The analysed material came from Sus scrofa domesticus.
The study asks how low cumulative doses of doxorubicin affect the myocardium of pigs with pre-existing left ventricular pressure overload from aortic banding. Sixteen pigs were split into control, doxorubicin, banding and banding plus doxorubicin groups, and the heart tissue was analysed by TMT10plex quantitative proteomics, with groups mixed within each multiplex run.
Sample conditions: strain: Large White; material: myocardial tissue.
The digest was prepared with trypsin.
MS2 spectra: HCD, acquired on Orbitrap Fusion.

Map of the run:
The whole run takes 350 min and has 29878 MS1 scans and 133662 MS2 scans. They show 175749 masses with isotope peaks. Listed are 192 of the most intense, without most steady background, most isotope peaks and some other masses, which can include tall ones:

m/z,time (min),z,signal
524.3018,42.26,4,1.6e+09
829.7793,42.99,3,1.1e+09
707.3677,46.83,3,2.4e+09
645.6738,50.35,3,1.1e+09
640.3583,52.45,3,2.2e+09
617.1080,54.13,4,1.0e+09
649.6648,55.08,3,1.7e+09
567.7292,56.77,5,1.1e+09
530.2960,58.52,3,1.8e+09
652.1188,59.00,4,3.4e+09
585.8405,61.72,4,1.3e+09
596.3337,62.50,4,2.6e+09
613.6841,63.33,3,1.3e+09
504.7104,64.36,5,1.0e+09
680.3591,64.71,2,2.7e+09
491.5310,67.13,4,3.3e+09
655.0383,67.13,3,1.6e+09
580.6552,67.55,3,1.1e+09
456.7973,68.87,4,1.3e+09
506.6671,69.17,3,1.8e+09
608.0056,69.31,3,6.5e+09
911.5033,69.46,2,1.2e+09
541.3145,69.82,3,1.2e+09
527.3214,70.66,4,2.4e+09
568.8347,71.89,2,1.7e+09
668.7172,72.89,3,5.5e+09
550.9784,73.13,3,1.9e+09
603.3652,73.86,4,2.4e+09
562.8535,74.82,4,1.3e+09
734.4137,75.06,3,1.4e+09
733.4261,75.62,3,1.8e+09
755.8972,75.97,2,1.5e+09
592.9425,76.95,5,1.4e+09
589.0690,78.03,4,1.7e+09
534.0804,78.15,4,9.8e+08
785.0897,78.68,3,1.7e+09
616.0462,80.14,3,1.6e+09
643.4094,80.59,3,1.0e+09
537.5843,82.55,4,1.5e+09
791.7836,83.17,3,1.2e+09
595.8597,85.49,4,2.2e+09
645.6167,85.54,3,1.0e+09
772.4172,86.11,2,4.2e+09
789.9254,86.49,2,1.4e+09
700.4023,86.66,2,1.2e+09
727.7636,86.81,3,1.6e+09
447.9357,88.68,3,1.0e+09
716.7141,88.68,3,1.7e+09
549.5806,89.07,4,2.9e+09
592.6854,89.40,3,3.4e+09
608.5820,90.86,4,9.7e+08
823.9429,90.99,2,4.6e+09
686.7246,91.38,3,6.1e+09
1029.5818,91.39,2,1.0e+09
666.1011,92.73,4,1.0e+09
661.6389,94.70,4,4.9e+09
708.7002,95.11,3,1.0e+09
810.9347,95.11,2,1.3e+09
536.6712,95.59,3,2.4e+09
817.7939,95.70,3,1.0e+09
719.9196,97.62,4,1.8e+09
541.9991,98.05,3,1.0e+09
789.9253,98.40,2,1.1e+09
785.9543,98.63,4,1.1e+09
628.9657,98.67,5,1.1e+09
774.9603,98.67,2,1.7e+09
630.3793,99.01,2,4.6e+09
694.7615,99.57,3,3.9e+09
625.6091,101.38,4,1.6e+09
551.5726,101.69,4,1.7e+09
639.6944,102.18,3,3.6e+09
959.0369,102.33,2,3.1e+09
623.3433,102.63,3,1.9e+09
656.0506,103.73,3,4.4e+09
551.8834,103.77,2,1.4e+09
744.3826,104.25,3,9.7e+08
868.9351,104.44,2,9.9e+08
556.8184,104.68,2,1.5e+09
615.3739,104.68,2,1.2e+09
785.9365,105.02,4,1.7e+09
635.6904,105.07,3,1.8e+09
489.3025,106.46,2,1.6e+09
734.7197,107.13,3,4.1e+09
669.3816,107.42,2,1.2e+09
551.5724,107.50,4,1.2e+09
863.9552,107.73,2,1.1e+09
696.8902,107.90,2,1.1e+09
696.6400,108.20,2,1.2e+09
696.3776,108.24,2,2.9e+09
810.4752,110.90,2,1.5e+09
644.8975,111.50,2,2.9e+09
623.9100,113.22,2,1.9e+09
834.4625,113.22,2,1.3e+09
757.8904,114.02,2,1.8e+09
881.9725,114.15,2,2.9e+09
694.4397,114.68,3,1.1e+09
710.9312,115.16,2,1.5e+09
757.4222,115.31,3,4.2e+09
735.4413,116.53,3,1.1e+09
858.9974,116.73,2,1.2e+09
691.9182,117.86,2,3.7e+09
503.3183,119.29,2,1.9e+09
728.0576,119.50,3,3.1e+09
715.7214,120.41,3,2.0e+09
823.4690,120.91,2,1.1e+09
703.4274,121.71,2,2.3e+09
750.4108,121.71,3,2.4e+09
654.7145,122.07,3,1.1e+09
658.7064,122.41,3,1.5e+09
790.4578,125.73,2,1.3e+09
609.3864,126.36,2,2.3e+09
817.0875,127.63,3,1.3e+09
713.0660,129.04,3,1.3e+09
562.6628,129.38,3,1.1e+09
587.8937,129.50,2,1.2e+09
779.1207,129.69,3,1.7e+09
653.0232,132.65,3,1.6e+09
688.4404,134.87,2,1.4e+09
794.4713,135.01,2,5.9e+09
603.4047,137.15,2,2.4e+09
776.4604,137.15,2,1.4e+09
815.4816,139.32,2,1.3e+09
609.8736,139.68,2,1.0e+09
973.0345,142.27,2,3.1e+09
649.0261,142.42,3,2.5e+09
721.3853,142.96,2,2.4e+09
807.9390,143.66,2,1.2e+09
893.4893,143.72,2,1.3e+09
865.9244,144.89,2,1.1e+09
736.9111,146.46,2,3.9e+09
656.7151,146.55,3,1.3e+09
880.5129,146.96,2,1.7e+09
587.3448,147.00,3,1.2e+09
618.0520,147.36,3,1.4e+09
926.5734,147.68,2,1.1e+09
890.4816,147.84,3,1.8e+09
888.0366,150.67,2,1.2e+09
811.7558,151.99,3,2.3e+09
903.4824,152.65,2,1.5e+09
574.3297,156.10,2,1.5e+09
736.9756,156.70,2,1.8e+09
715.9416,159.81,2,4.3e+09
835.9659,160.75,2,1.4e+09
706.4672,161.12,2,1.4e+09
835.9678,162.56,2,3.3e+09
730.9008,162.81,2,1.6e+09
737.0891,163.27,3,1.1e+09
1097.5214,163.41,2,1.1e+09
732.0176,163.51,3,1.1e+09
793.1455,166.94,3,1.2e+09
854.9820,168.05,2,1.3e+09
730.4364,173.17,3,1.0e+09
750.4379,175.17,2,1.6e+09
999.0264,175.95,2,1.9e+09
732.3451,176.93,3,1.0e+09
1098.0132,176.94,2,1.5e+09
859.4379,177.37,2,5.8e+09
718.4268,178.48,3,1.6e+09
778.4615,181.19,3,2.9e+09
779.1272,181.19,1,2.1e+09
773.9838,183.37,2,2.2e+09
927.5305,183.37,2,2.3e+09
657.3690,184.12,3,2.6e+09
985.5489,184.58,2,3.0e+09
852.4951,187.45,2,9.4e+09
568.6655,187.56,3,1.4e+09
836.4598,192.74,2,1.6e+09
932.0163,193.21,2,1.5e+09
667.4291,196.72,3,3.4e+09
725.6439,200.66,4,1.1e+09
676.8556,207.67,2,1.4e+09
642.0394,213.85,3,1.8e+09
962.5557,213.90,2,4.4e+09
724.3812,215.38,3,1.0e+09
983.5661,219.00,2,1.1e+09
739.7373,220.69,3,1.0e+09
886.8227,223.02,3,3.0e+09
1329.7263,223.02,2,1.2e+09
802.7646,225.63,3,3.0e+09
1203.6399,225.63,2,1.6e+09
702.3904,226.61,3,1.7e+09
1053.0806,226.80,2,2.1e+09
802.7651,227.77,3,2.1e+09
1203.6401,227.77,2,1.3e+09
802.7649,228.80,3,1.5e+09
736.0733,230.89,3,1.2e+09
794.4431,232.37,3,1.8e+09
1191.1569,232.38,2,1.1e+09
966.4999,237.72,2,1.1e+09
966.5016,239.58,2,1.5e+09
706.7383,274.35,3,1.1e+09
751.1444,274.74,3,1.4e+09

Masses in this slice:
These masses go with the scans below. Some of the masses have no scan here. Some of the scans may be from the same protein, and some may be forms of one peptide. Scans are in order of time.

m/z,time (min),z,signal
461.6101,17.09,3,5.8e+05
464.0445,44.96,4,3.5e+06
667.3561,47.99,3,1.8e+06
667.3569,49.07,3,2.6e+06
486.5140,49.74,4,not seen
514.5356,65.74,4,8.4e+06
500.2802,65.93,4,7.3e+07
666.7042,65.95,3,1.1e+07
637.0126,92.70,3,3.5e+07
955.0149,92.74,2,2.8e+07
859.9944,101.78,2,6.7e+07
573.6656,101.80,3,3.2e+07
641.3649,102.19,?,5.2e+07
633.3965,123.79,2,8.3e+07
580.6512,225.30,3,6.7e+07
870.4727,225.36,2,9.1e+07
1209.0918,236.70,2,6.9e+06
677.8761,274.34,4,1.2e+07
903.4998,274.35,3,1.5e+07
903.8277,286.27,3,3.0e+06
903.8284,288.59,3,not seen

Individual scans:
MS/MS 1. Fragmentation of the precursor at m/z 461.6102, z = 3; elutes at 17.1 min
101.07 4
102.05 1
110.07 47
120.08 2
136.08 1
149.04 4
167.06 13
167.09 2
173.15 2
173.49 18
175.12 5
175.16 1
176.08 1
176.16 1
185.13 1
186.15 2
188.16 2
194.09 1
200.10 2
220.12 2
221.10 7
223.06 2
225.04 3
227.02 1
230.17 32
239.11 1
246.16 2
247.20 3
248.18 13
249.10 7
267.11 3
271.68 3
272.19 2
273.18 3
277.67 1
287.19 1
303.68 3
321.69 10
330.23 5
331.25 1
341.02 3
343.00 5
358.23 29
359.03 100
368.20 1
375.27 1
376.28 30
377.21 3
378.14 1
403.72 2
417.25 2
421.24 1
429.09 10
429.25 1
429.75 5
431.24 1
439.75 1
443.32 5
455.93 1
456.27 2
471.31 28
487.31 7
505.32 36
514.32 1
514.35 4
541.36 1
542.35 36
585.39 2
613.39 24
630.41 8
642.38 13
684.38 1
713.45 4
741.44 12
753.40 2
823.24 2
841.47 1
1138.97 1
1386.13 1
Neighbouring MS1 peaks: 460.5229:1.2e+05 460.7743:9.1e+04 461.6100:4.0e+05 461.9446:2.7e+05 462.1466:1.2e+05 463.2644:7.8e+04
Ions assigned: 376.28 [y1], 505.32 [y2], 642.38 [y3], 321.69 [y3 2+], 841.47 [y5], 421.24 [y5 2+], 358.23 [b1], 471.31 [b2], 542.35 [b3], 613.39 [b4], 741.44 [b5], 439.75 [b6 2+], 487.31 [y2-H2O], 753.40 [y4-NH3], 377.21 [y4-NH3 2+], 431.24 [b6-NH3 2+], 330.23 [a1], 443.32 [a2], 514.35 [a3], 585.39 [a4], 713.45 [a5], 455.93 [precursor-NH3 3+], 185.13 [int LA], 200.10 [int AQ], 239.11 [int HE-CO], 249.10 [int HE-H2O], 267.11 [int HE], 101.07 [imm(Q)], 102.05 [imm(E)], 110.07 [imm(H)], 230.17 [cleaved tag], 456.27 [precursor-NH3 3+ isotope]
Peptide call: (tmt)-QLAAQHEK(tmt)
Estimated confidence: 99%
Runners-up: none found

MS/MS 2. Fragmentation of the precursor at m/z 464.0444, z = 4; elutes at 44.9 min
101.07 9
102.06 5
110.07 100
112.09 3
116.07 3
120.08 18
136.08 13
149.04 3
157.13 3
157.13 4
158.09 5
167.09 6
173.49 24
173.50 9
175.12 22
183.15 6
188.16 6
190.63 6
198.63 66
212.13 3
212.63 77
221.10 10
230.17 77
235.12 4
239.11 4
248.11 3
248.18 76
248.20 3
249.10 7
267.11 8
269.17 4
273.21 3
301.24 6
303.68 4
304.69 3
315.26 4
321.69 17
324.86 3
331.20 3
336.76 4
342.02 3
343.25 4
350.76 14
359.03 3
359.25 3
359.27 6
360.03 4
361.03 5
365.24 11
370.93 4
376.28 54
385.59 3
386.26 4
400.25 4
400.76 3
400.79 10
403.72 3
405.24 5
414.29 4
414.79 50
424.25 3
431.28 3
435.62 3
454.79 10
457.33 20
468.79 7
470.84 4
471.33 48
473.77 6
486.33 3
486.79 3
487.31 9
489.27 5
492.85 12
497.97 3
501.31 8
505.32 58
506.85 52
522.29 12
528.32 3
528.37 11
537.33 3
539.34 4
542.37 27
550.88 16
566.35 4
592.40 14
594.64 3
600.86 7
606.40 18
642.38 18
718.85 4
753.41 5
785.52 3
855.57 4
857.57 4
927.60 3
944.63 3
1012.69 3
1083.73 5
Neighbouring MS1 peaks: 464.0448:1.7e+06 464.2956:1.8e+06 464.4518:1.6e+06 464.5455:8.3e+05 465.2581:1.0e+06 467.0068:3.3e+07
Against scan 1, the neutral mass is about 470.34 Da heavier. Recurring here: that scan's y1, y2, y3 and y3 2+. Shifted by that mass: that scan's b3 to 1012.69 (b5 here), b4 to 1083.73 (b6 here).
Ions assigned: 376.28 [y1], 505.32 [y2], 642.38 [y3], 321.69 [y3 2+], 343.25 [b1], 350.76 [b2 2+], 414.79 [b3 2+], 471.33 [b4 2+], 1012.69 [b5], 506.85 [b5 2+], 1083.73 [b6], 542.37 [b6 2+], 606.40 [b7 2+], 359.25 [y1-NH3], 487.31 [y2-H2O], 753.41 [y4-NH3], 315.26 [a1], 101.07 [imm(Q)], 102.06 [imm(E)], 110.07 [imm(H)], 230.17 [cleaved tag]
Peptide call: (tmt)-LK(tmt)QLAAQHEK(tmt)
Estimated confidence: 99%
Runners-up: none found

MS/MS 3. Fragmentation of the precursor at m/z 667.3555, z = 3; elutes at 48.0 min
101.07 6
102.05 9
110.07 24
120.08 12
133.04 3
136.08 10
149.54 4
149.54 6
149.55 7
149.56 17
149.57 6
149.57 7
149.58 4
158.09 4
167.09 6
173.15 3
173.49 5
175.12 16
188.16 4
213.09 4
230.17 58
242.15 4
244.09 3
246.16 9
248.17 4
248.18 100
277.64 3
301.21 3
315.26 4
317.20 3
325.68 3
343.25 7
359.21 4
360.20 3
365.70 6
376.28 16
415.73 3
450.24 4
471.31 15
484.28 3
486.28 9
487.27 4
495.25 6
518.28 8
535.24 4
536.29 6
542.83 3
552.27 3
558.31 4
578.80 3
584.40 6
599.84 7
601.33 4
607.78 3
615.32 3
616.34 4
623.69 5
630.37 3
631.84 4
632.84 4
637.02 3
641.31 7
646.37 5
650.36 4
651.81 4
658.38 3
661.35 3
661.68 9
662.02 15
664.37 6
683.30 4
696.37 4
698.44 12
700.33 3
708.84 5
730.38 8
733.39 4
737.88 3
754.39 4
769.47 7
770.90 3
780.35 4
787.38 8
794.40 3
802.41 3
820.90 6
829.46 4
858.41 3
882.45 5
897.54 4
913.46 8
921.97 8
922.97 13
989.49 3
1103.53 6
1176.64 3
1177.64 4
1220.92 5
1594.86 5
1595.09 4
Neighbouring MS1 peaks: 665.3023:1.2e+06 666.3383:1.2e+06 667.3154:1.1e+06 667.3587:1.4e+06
Ions assigned: 376.28 [y1], 730.38 [y3], 365.70 [y3 2+], 829.46 [y4], 989.49 [y5], 495.25 [y5 2+], 1103.53 [y6], 552.27 [y6 2+], 651.81 [y8 2+], 708.84 [y9 2+], 343.25 [b1], 471.31 [b2], 584.40 [b3], 698.44 [b4], 769.47 [b5], 897.54 [b6], 607.78 [y7-NH3 2+], 700.33 [y9-NH3 2+], 820.90 [y11-NH3 2+], 315.26 [a1], 661.35 [precursor-H2O 3+], 661.68 [precursor-NH3 3+], 101.07 [imm(Q)], 110.07 [imm(H)], 133.04 [imm(C(cam))], 230.17 [cleaved tag], 662.02 [precursor-NH3 3+ isotope]
Peptide call: (tmt)-LQINAQNC(cam)VH(cam)C(cam)K(tmt)
Estimated confidence: 90%
Runners-up: none found

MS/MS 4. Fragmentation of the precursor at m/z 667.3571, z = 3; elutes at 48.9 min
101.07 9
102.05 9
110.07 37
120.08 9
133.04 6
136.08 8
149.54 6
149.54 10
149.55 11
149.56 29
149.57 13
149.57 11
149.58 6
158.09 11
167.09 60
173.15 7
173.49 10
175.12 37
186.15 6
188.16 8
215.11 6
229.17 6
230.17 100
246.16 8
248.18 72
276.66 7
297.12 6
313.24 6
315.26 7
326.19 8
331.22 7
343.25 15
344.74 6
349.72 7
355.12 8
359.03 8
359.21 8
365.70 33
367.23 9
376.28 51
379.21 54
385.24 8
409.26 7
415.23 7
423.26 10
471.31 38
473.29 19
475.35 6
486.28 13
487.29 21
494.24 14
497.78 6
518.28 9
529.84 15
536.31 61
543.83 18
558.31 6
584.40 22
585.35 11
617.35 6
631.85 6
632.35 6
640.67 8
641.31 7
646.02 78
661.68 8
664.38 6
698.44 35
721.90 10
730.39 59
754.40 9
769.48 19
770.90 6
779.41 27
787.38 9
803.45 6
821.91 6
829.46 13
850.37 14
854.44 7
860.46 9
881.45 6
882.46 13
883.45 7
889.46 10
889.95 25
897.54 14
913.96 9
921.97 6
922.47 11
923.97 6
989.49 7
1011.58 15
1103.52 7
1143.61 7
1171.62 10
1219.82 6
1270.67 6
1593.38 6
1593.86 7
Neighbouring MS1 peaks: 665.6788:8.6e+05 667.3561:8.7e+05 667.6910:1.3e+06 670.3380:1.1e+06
Same precursor as scan 3. Recurring here: that scan's b4, b5, b6, y1, y3, y3 2+, y4 and y5.
Ions assigned: 376.28 [y1], 536.31 [y2], 730.39 [y3], 365.70 [y3 2+], 829.46 [y4], 415.23 [y4 2+], 989.49 [y5], 343.25 [b1], 471.31 [b2], 584.40 [b3], 698.44 [b4], 769.48 [b5], 897.54 [b6], 1011.58 [b7], 1171.62 [b8], 1270.67 [b9], 315.26 [a1], 1143.61 [a8], 661.68 [precursor-NH3 3+], 101.07 [imm(Q)], 110.07 [imm(H)], 133.04 [imm(C(cam))], 230.17 [cleaved tag]
Peptide call: (tmt)-LQINAQNC(cam)VH(cam)C(cam)K(tmt)
Estimated confidence: 90%
Runners-up: none found

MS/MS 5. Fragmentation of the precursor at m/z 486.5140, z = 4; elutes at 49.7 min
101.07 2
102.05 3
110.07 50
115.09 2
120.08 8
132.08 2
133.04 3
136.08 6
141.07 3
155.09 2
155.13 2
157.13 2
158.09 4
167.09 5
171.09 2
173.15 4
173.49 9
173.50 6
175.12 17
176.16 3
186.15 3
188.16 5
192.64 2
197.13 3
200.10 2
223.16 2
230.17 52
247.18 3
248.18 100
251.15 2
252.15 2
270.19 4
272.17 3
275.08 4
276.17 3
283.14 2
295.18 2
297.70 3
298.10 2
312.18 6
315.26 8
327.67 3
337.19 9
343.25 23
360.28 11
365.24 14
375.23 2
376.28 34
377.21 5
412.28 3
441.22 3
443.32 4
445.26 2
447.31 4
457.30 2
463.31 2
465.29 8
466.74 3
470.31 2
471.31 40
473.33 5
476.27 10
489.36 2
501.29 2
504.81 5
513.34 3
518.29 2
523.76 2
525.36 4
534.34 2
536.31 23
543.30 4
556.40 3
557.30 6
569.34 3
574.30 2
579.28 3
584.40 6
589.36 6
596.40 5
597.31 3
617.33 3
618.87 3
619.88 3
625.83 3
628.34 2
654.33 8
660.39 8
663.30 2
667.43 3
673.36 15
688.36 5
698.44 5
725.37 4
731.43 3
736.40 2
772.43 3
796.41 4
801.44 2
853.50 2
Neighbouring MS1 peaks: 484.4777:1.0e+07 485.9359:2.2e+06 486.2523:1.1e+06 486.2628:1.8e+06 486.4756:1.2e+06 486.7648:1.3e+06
Compared with scan 3, this peptide measures about 57.02 Da lighter. The peaks in common include that scan's b1, b2, b3, b4 and y1. Moved by the same mass, divided by the ion's charge: scan 3's y3 to 673.36, y3 2+ to 337.19, y4 to 772.43, y5 2+ to 466.74, y6 2+ to 523.76.
Ions assigned: 376.28 [y1], 536.31 [y2], 673.36 [y3], 337.19 [y3 2+], 772.43 [y4], 466.74 [y5 2+], 523.76 [y6 2+], 343.25 [b1], 471.31 [b2], 584.40 [b3], 698.44 [b4], 518.29 [y2-H2O], 579.28 [y7-NH3 2+], 315.26 [a1], 443.32 [a2], 556.40 [a3], 101.07 [imm(Q)], 110.07 [imm(H)], 133.04 [imm(C(cam))], 230.17 [cleaved tag]
Peptide call: (tmt)-LQINAQNC(cam)VHC(cam)K(tmt)
Estimated confidence: 99%
Runners-up: none found

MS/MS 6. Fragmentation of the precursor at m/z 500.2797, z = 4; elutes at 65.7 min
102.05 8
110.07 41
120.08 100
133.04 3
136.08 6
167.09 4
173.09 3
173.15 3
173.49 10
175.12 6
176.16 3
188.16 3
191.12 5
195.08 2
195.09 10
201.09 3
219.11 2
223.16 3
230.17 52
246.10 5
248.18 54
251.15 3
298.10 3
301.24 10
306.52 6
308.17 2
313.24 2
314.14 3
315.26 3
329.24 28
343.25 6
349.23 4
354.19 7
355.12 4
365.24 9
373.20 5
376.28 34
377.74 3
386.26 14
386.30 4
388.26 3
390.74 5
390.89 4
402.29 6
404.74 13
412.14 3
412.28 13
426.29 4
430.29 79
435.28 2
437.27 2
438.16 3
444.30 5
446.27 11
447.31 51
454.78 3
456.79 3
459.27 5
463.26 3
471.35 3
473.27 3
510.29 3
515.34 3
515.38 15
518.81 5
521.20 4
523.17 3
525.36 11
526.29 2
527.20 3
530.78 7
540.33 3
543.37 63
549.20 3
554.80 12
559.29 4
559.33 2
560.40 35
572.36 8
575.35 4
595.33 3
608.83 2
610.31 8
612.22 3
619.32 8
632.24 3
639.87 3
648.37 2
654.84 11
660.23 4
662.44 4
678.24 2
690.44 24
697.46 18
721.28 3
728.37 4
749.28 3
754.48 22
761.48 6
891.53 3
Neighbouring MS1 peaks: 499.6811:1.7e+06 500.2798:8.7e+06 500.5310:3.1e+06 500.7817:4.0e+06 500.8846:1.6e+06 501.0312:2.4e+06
Ions assigned: 376.28 [y1], 447.31 [y2], 560.40 [y3], 697.46 [y4], 349.23 [y4 2+], 754.48 [y5], 377.74 [y5 2+], 891.53 [y6], 446.27 [y6 2+], 526.29 [y7 2+], 554.80 [y8 2+], 619.32 [y9 2+], 654.84 [y10 2+], 728.37 [y11 2+], 329.24 [b1], 430.29 [b2], 543.37 [b3], 690.44 [b4], 761.48 [b5], 610.31 [y9-H2O 2+], 412.28 [b2-H2O], 525.36 [b3-H2O], 301.24 [a1], 402.29 [a2], 515.38 [a3], 662.44 [a4], 167.09 [int HG-CO], 173.09 [int AE-CO], 191.12 [int FA-CO], 195.09 [int HG], 201.09 [int AE], 219.11 [int FA], 223.16 [int HL-CO], 251.15 [int HL], 298.10 [int C(cam)H], 308.17 [int GHL], 355.12 [int GC(cam)H], 412.14 [int GC(cam)HG], 102.05 [imm(E)], 110.07 [imm(H)], 120.08 [imm(F)], 133.04 [imm(C(cam))], 230.17 [cleaved tag]
Peptide call: (tmt)-VTIFAEGC(cam)HGHLAK(tmt)
Estimated confidence: 99%
Runners-up: none found

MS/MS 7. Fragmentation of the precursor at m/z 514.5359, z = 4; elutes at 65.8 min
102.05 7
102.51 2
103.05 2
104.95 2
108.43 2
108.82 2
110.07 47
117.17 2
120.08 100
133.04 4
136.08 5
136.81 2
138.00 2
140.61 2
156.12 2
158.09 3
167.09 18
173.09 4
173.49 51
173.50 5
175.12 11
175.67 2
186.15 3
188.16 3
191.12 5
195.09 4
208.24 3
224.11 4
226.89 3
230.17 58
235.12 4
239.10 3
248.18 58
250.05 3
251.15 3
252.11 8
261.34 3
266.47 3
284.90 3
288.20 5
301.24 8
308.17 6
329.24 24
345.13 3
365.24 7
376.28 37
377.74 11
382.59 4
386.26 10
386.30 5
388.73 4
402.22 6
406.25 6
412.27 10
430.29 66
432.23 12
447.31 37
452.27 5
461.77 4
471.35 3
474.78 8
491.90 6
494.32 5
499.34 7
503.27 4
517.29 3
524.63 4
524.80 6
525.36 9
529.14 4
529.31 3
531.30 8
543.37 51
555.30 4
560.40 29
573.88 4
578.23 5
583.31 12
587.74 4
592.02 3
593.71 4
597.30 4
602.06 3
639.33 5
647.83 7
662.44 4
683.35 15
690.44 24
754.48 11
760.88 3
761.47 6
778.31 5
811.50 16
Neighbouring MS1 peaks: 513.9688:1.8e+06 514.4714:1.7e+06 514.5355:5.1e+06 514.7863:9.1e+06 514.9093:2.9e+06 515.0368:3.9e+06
Compared with scan 6, the neutral mass is about 57.02 Da heavier. Recurring here: scan 6's b1, b2, b3, b4, b5, y1, y2 and y3. Shifted by that mass, divided by the ion's charge: scan 6's y4 to 754.48, y4 2+ to 377.74, y5 to 811.50, y5 2+ to 406.25, y6 2+ to 474.78.
Ions assigned: 376.28 [y1], 447.31 [y2], 560.40 [y3], 754.48 [y4], 377.74 [y4 2+], 811.50 [y5], 406.25 [y5 2+], 474.78 [y6 2+], 583.31 [y8 2+], 647.83 [y9 2+], 683.35 [y10 2+], 329.24 [b1], 430.29 [b2], 543.37 [b3], 690.44 [b4], 761.47 [b5], 412.27 [b2-H2O], 525.36 [b3-H2O], 301.24 [a1], 662.44 [a4], 167.09 [int HG-CO], 195.09 [int HG], 224.11 [int GH(cam)-CO], 252.11 [int GH(cam)], 308.17 [int H(cam)L], 102.05 [imm(E)], 110.07 [imm(H)], 120.08 [imm(F)], 133.04 [imm(C(cam))], 230.17 [cleaved tag]
Peptide call: (tmt)-VTIFAEGC(cam)HGH(cam)LAK(tmt)
Estimated confidence: 90%
Runners-up: none found

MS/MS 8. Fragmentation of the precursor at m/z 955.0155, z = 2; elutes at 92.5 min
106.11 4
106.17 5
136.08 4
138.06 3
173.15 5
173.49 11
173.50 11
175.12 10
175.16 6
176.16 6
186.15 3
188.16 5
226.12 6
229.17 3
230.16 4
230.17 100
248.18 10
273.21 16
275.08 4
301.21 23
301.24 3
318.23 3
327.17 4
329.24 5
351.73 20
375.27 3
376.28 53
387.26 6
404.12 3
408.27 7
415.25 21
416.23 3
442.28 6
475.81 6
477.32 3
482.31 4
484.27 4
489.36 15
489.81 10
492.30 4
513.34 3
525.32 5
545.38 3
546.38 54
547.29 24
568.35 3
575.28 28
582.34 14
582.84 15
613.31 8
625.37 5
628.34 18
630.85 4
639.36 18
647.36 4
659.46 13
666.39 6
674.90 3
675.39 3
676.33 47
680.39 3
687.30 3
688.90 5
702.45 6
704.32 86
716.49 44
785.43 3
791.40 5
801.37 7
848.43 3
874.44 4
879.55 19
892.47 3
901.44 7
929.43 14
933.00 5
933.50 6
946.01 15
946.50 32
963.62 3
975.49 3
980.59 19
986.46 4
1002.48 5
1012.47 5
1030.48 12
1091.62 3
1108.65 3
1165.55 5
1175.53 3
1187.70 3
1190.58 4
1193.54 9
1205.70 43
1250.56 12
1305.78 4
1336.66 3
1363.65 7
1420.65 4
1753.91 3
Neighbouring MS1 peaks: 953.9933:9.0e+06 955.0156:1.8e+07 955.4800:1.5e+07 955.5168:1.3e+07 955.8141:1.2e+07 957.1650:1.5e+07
Ions assigned: 376.28 [y1], 489.36 [y2], 546.38 [y3], 659.46 [y4], 716.49 [y5], 879.55 [y6], 980.59 [y7], 1108.65 [y8], 1205.70 [y9], 301.21 [b1], 415.25 [b2], 575.28 [b3], 704.32 [b4], 801.37 [b5], 929.43 [b6], 1030.48 [b7], 1193.54 [b8], 1250.56 [b9], 1363.65 [b10], 1091.62 [y8-NH3], 1187.70 [y9-H2O], 687.30 [b4-NH3], 1012.47 [b7-H2O], 1175.53 [b8-H2O], 273.21 [a1], 387.26 [a2], 547.29 [a3], 676.33 [a4], 901.44 [a6], 1002.48 [a7], 1165.55 [a8], 946.01 [precursor-H2O 2+], 946.50 [precursor-NH3 2+], 226.12 [int PQ], 275.08 [int NC(cam)], 327.17 [int PQT], 404.12 [int NC(cam)E], 136.08 [imm(Y)], 230.17 [cleaved tag]
Peptide call: (tmt)-ANC(cam)EPQTYGIGLK(tmt)
Estimated confidence: 99%
Runners-up: none found

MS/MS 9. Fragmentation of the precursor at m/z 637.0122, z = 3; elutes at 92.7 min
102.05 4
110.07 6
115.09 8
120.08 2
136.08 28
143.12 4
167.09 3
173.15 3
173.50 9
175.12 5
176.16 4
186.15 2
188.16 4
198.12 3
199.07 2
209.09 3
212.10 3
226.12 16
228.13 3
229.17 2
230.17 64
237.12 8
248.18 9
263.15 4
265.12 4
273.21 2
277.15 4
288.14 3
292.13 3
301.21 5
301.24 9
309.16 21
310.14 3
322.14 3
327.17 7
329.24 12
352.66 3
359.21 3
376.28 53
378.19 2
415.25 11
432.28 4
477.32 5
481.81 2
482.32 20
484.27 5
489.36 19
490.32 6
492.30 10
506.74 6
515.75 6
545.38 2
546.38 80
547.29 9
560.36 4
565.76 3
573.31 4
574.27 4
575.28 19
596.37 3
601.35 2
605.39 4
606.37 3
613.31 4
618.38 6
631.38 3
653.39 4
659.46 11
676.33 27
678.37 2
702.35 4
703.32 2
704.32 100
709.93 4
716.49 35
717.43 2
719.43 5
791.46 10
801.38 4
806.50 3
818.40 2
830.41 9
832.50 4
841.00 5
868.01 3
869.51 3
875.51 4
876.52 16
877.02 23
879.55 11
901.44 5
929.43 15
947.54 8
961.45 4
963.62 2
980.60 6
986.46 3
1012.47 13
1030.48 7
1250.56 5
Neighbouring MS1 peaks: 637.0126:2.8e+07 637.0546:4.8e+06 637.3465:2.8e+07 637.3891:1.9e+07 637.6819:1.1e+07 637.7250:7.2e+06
The same neutral mass as scan 8, at another charge and at about the same time. Recurring here: scan 8's b9, y1, y2, y3, y4, y5, y6 and y7.
Ions assigned: 376.28 [y1], 489.36 [y2], 546.38 [y3], 659.46 [y4], 716.49 [y5], 879.55 [y6], 980.60 [y7], 301.21 [b1], 415.25 [b2], 575.28 [b3], 704.32 [b4], 801.38 [b5], 929.43 [b6], 1030.48 [b7], 1250.56 [b9], 1012.47 [b7-H2O], 273.21 [a1], 547.29 [a3], 676.33 [a4], 901.44 [a6], 198.12 [int PQ-CO], 226.12 [int PQ], 228.13 [int GIG], 237.12 [int TY-CO], 265.12 [int TY], 309.16 [int PQT-H2O], 322.14 [int TYG], 327.17 [int PQT], 102.05 [imm(E)], 136.08 [imm(Y)], 230.17 [cleaved tag]
Peptide call: (tmt)-ANC(cam)EPQTYGIGLK(tmt)
Estimated confidence: 99%
Runners-up: none found
Probable second peptide in the scan: (tmt)-VYINLDK(tmt)ETK(tmt) [z=3] - 477.32 [y2], 492.30 [b2], 605.39 [b3], 606.37 [y3], 719.43 [b4], 947.54 [b6], 963.62 [y4]

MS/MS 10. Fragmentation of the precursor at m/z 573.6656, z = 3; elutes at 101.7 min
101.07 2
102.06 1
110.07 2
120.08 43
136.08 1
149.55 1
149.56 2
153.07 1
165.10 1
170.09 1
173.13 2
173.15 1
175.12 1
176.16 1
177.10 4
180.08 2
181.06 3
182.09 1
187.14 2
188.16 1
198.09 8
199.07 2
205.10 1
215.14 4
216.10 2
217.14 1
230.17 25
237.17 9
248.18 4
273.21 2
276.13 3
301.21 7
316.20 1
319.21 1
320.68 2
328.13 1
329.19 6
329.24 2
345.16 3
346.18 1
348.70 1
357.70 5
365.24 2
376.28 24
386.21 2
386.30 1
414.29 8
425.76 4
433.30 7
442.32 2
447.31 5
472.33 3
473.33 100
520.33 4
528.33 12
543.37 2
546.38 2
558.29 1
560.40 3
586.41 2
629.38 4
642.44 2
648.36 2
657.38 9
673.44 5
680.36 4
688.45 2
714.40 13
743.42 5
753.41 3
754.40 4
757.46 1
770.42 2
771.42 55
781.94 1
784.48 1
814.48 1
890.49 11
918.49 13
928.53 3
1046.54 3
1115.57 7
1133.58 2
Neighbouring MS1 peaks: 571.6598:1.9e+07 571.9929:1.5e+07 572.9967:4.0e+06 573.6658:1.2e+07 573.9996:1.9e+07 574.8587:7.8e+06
Ions assigned: 376.28 [y1], 473.33 [y2], 237.17 [y2 2+], 586.41 [y3], 673.44 [y4], 301.21 [b1], 414.29 [b2], 528.33 [b3], 657.38 [b4], 714.40 [b5], 771.42 [b6], 918.49 [b7], 1046.54 [b8], 1133.58 [b9], 784.48 [y5-NH3], 753.41 [b6-H2O], 754.40 [b6-NH3], 1115.57 [b9-H2O], 273.21 [a1], 386.30 [a2], 629.38 [a4], 743.42 [a6], 890.49 [a7], 177.10 [int GF-CO], 198.09 [int QS-H2O], 205.10 [int GF], 216.10 [int QS], 276.13 [int FQ], 101.07 [imm(Q)], 102.06 [imm(E)], 120.08 [imm(F)], 230.17 [cleaved tag]
Peptide call: (tmt)-ALNEGGFQSIPK(tmt)
Estimated confidence: 99%
Runners-up: none found

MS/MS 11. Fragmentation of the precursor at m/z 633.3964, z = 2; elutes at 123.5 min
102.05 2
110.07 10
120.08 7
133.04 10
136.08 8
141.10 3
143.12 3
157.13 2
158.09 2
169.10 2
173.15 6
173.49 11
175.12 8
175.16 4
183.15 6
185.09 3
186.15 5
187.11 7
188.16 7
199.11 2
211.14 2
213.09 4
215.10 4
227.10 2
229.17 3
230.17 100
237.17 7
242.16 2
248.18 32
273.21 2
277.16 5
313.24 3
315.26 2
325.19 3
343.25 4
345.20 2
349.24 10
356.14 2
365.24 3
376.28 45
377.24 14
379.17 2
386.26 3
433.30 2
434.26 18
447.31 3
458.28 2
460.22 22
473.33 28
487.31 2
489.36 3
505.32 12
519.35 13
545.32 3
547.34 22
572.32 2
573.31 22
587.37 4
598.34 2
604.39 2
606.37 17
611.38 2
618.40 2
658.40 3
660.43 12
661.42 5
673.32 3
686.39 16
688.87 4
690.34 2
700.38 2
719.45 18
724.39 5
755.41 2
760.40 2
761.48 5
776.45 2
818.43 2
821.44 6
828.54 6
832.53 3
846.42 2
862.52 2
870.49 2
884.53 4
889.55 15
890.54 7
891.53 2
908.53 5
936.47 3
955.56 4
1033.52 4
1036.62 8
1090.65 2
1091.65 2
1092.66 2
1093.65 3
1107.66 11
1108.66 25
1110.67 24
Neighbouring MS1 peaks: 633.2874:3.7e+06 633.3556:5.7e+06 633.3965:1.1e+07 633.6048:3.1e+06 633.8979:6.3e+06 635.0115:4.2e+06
Ions assigned: 376.28 [y1], 505.32 [y2], 606.37 [y3], 719.45 [y4], 832.53 [y5], 889.55 [y6], 377.24 [b1], 434.26 [b2], 547.34 [b3], 660.43 [b4], 761.48 [b5], 487.31 [y2-H2O], 349.24 [a1], 519.35 [a3], 102.05 [imm(E)], 120.08 [imm(F)], 230.17 [cleaved tag]
Peptide call: (tmt)-FGILTEK(tmt)
Estimated confidence: 99%
Runners-up: none found

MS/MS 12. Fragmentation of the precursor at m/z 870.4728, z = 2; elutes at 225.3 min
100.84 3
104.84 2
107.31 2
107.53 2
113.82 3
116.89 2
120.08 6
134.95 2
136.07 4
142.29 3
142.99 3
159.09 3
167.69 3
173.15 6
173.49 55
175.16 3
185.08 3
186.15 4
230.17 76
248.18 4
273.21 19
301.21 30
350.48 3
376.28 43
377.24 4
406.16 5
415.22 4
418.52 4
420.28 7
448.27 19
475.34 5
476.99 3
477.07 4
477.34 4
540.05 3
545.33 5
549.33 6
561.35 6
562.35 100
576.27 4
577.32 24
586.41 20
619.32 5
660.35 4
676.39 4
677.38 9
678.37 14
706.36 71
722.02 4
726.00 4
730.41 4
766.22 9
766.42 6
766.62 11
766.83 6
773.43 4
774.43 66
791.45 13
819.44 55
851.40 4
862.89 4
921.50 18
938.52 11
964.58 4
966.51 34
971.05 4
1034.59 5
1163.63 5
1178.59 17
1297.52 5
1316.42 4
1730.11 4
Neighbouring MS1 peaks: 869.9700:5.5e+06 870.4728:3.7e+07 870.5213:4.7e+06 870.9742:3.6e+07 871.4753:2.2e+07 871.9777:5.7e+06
Ions assigned: 376.28 [y1], 562.35 [y2], 677.38 [y3], 774.43 [y4], 921.50 [y5], 1034.59 [y6], 1163.63 [y7], 301.21 [b1], 448.27 [b2], 577.32 [b3], 706.36 [b4], 819.44 [b5], 966.51 [b6], 1178.59 [b8], 545.33 [y2-NH3], 660.35 [y3-NH3], 273.21 [a1], 420.28 [a2], 549.33 [a3], 678.37 [a4], 791.45 [a5], 938.52 [a6], 406.16 [int FEE], 120.08 [imm(F)], 159.09 [imm(W)], 230.17 [cleaved tag]
Peptide call: (tmt)-AFEELFPDWK(tmt)
Estimated confidence: 99%
Runners-up: none found

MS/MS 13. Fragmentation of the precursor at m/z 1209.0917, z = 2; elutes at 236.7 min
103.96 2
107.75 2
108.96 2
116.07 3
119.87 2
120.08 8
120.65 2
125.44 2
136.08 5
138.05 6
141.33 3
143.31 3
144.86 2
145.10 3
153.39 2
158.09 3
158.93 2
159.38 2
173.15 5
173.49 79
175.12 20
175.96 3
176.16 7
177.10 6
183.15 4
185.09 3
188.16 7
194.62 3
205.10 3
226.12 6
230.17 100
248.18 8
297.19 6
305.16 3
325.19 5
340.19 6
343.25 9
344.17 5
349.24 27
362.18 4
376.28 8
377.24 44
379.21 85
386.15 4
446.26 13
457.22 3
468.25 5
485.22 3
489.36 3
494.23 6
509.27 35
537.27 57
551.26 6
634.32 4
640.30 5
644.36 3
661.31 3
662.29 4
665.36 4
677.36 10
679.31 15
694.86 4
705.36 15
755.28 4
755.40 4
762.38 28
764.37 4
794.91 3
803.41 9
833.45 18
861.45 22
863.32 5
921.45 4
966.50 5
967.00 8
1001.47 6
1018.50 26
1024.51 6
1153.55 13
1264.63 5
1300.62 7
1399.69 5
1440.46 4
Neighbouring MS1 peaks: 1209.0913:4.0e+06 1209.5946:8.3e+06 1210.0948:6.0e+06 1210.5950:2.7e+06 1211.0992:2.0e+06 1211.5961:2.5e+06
Ions assigned: 175.12 [y1], 379.21 [y3], 494.23 [y4], 551.26 [y5], 679.31 [y6], 921.45 [y8], 1018.50 [y9], 1264.63 [y11], 377.24 [b1], 537.27 [b2], 634.32 [b3], 705.36 [b4], 762.38 [b5], 861.45 [b6], 1024.51 [b7], 1153.55 [b8], 1300.62 [b9], 1399.69 [b10], 158.09 [y1-NH3], 305.16 [y2-NH3], 362.18 [y3-NH3], 661.31 [y6-H2O], 662.29 [y6-NH3], 1001.47 [y9-NH3], 349.24 [a1], 509.27 [a2], 677.36 [a4], 833.45 [a6], 177.10 [int GF-CO], 205.10 [int GF], 226.12 [int PAG], 325.19 [int PAGV], 340.19 [int PLE], 386.15 [int C(cam)PAG], 468.25 [int PLEQ], 120.08 [imm(F)], 136.08 [imm(Y)], 230.17 [cleaved tag]
Peptide call: (tmt)-FC(cam)PAGVYEFVPLEQGDGFR
Estimated confidence: 99%
Runners-up: none found

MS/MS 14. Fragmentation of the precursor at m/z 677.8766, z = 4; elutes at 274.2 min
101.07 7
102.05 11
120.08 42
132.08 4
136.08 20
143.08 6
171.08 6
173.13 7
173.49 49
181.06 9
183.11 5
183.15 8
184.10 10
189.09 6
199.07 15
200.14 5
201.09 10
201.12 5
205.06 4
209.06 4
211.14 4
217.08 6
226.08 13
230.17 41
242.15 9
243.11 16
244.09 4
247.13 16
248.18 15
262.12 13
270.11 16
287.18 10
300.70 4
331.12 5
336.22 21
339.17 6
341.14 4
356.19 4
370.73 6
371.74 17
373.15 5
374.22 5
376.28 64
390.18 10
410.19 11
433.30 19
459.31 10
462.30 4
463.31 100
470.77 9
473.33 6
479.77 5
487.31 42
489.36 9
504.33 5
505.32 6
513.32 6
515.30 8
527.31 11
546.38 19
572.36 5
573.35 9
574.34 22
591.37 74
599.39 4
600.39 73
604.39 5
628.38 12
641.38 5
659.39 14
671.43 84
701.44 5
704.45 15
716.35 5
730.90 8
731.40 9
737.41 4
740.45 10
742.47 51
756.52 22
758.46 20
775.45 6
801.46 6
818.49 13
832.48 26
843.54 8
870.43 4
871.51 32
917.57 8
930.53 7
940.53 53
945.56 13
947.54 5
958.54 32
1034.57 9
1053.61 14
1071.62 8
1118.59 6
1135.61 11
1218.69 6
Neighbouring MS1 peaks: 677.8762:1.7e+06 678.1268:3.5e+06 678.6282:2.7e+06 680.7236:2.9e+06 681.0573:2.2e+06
Ions assigned: 376.28 [y1], 463.31 [y2], 591.37 [y3], 704.45 [y4], 818.49 [y5], 947.54 [y6], 1034.57 [y7], 1135.61 [y8], 374.22 [b2], 487.31 [b3], 600.39 [b4], 671.43 [b5], 742.47 [b6], 871.51 [b7], 958.54 [b8], 1071.62 [b9], 1218.69 [b10], 573.35 [y3-H2O], 574.34 [y3-NH3], 287.18 [y3-H2O 2+], 801.46 [y5-NH3], 1118.59 [y8-NH3], 940.53 [b8-H2O], 1053.61 [b9-H2O], 459.31 [a3], 143.08 [int AA], 171.08 [int TS-H2O], 173.13 [int SI-CO], 183.11 [int SI-H2O], 189.09 [int TS], 199.07 [int ES-H2O], 201.09 [int AE], 201.12 [int SI], 217.08 [int ES], 226.08 [int EN-H2O], 242.15 [int QL], 243.11 [int NQ], 244.09 [int EN], 262.12 [int FN], 331.12 [int SEN], 356.19 [int NQL], 390.18 [int FNQ], 101.07 [imm(Q)], 102.05 [imm(E)], 120.08 [imm(F)], 230.17 [cleaved tag]
Peptide call: (tmt)-SGILAAESIFNQLTSENLQSK(tmt)
Estimated confidence: 99%
Runners-up: none found

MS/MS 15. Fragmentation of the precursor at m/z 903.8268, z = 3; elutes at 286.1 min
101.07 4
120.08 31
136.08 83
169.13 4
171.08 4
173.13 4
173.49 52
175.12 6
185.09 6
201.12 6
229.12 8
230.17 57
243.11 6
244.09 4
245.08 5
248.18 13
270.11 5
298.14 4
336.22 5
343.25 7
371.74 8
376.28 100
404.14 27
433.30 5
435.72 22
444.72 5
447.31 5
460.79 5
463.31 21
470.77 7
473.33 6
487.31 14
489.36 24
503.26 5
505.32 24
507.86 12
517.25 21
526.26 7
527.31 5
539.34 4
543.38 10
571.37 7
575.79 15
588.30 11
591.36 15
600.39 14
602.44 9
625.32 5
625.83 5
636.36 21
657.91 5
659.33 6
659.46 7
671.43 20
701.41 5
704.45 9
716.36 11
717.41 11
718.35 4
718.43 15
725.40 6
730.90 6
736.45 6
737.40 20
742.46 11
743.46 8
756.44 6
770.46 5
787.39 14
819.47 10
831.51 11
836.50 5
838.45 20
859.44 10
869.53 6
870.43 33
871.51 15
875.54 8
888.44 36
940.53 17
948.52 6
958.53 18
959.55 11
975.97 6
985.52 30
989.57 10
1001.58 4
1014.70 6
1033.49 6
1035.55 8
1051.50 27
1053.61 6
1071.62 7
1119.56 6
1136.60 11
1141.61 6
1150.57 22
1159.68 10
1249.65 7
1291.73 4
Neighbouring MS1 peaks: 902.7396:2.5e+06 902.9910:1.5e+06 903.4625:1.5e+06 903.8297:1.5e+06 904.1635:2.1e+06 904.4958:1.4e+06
Relative to scan 14, the neutral mass is about 0.98 Da heavier. Shared peaks include that scan's b6, b7, b8, b9, y1, y2, y3 and y4. Moved by the same mass: that scan's y5 to 819.47, y6 to 948.52, y7 to 1035.55, y8 to 1136.60.
Ions assigned: 376.28 [y1], 463.31 [y2], 591.36 [y3], 704.45 [y4], 819.47 [y5], 948.52 [y6], 1035.55 [y7], 1136.60 [y8], 487.31 [b3], 600.39 [b4], 671.43 [b5], 742.46 [b6], 871.51 [b7], 958.53 [b8], 1071.62 [b9], 1119.56 [y8-NH3], 940.53 [b8-H2O], 1053.61 [b9-H2O], 503.26 [int IFNQ], 101.07 [imm(Q)], 120.08 [imm(F)], 230.17 [cleaved tag]
Peptide call: (tmt)-SGILAAESIFNQLTSEN(deam)LQSK(tmt)
Estimated confidence: 99%
Runners-up: none found

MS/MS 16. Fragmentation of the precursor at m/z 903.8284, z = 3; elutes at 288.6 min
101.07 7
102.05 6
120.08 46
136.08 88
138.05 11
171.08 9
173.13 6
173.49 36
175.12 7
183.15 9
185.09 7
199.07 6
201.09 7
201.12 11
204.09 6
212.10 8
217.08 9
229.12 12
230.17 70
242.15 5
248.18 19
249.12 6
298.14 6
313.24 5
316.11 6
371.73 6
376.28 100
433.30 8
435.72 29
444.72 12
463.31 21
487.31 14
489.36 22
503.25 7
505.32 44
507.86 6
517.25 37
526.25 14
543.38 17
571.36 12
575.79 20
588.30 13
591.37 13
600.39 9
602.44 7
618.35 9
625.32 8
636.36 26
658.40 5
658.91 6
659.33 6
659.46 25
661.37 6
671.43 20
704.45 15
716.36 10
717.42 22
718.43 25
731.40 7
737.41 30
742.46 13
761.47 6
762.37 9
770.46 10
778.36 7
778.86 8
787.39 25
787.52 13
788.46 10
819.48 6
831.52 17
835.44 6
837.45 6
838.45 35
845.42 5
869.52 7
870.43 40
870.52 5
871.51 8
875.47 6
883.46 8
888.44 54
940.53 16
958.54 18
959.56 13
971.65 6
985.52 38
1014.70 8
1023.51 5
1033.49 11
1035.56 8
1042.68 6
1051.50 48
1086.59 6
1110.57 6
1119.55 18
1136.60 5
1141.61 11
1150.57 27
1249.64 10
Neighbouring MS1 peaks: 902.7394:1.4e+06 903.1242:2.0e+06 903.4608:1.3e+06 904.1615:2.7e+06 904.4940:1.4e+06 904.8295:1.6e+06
Same precursor as scan 15, but 3 min later. The peaks in common include that scan's b8, y1, y2, y3, y4, y5, y7 and y8.
Ions assigned: 376.28 [y1], 463.31 [y2], 591.37 [y3], 704.45 [y4], 819.48 [y5], 1035.56 [y7], 1136.60 [y8], 487.31 [b3], 600.39 [b4], 671.43 [b5], 742.46 [b6], 871.51 [b7], 958.54 [b8], 940.53 [b8-H2O], 101.07 [imm(Q)], 102.05 [imm(E)], 120.08 [imm(F)], 230.17 [cleaved tag]
Peptide call: (tmt)-SGILAAESIFNQLTSEN(deam)LQSK(tmt)
Estimated confidence: 99%
Runners-up: none found

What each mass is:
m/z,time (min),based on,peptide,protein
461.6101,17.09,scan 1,(tmt)-QLAAQHEK(tmt),ETFDH
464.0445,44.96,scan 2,(tmt)-LK(tmt)QLAAQHEK(tmt),ETFDH
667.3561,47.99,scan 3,(tmt)-LQINAQNC(cam)VH(cam)C(cam)K(tmt),ETFDH
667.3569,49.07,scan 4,(tmt)-LQINAQNC(cam)VH(cam)C(cam)K(tmt),ETFDH
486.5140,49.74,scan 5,(tmt)-LQINAQNC(cam)VHC(cam)K(tmt),ETFDH
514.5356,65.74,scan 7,(tmt)-VTIFAEGC(cam)HGH(cam)LAK(tmt),ETFDH
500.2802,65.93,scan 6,(tmt)-VTIFAEGC(cam)HGHLAK(tmt),ETFDH
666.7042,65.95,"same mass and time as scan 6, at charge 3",(tmt)-VTIFAEGC(cam)HGHLAK(tmt),ETFDH
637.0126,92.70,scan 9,(tmt)-ANC(cam)EPQTYGIGLK(tmt),ETFDH
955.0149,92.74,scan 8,(tmt)-ANC(cam)EPQTYGIGLK(tmt),ETFDH
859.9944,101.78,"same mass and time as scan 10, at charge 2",(tmt)-ALNEGGFQSIPK(tmt),ETFDH
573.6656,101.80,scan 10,(tmt)-ALNEGGFQSIPK(tmt),ETFDH
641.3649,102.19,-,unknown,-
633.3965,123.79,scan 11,(tmt)-FGILTEK(tmt),ETFDH
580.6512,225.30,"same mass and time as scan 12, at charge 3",(tmt)-AFEELFPDWK(tmt),ETFDH
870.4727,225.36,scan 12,(tmt)-AFEELFPDWK(tmt),ETFDH
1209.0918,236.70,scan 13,(tmt)-FC(cam)PAGVYEFVPLEQGDGFR,ETFDH
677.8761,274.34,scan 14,(tmt)-SGILAAESIFNQLTSENLQSK(tmt),a variant or close relative of ETFDH
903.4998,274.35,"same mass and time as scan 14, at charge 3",(tmt)-SGILAAESIFNQLTSENLQSK(tmt),a variant or close relative of ETFDH
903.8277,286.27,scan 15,(tmt)-SGILAAESIFNQLTSEN(deam)LQSK(tmt),a variant or close relative of ETFDH
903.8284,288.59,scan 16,(tmt)-SGILAAESIFNQLTSEN(deam)LQSK(tmt),a variant or close relative of ETFDH

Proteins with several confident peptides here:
- Scans 1, 2, 3, 4, 5, 6, 7, 8, 9, 10, 11, 12, 13, 14, 15 and 16: 10 peptides of Electron transfer flavoprotein-ubiquinone oxidoreductase, mitochondrial (ETFDH, P55931) or of its close relatives.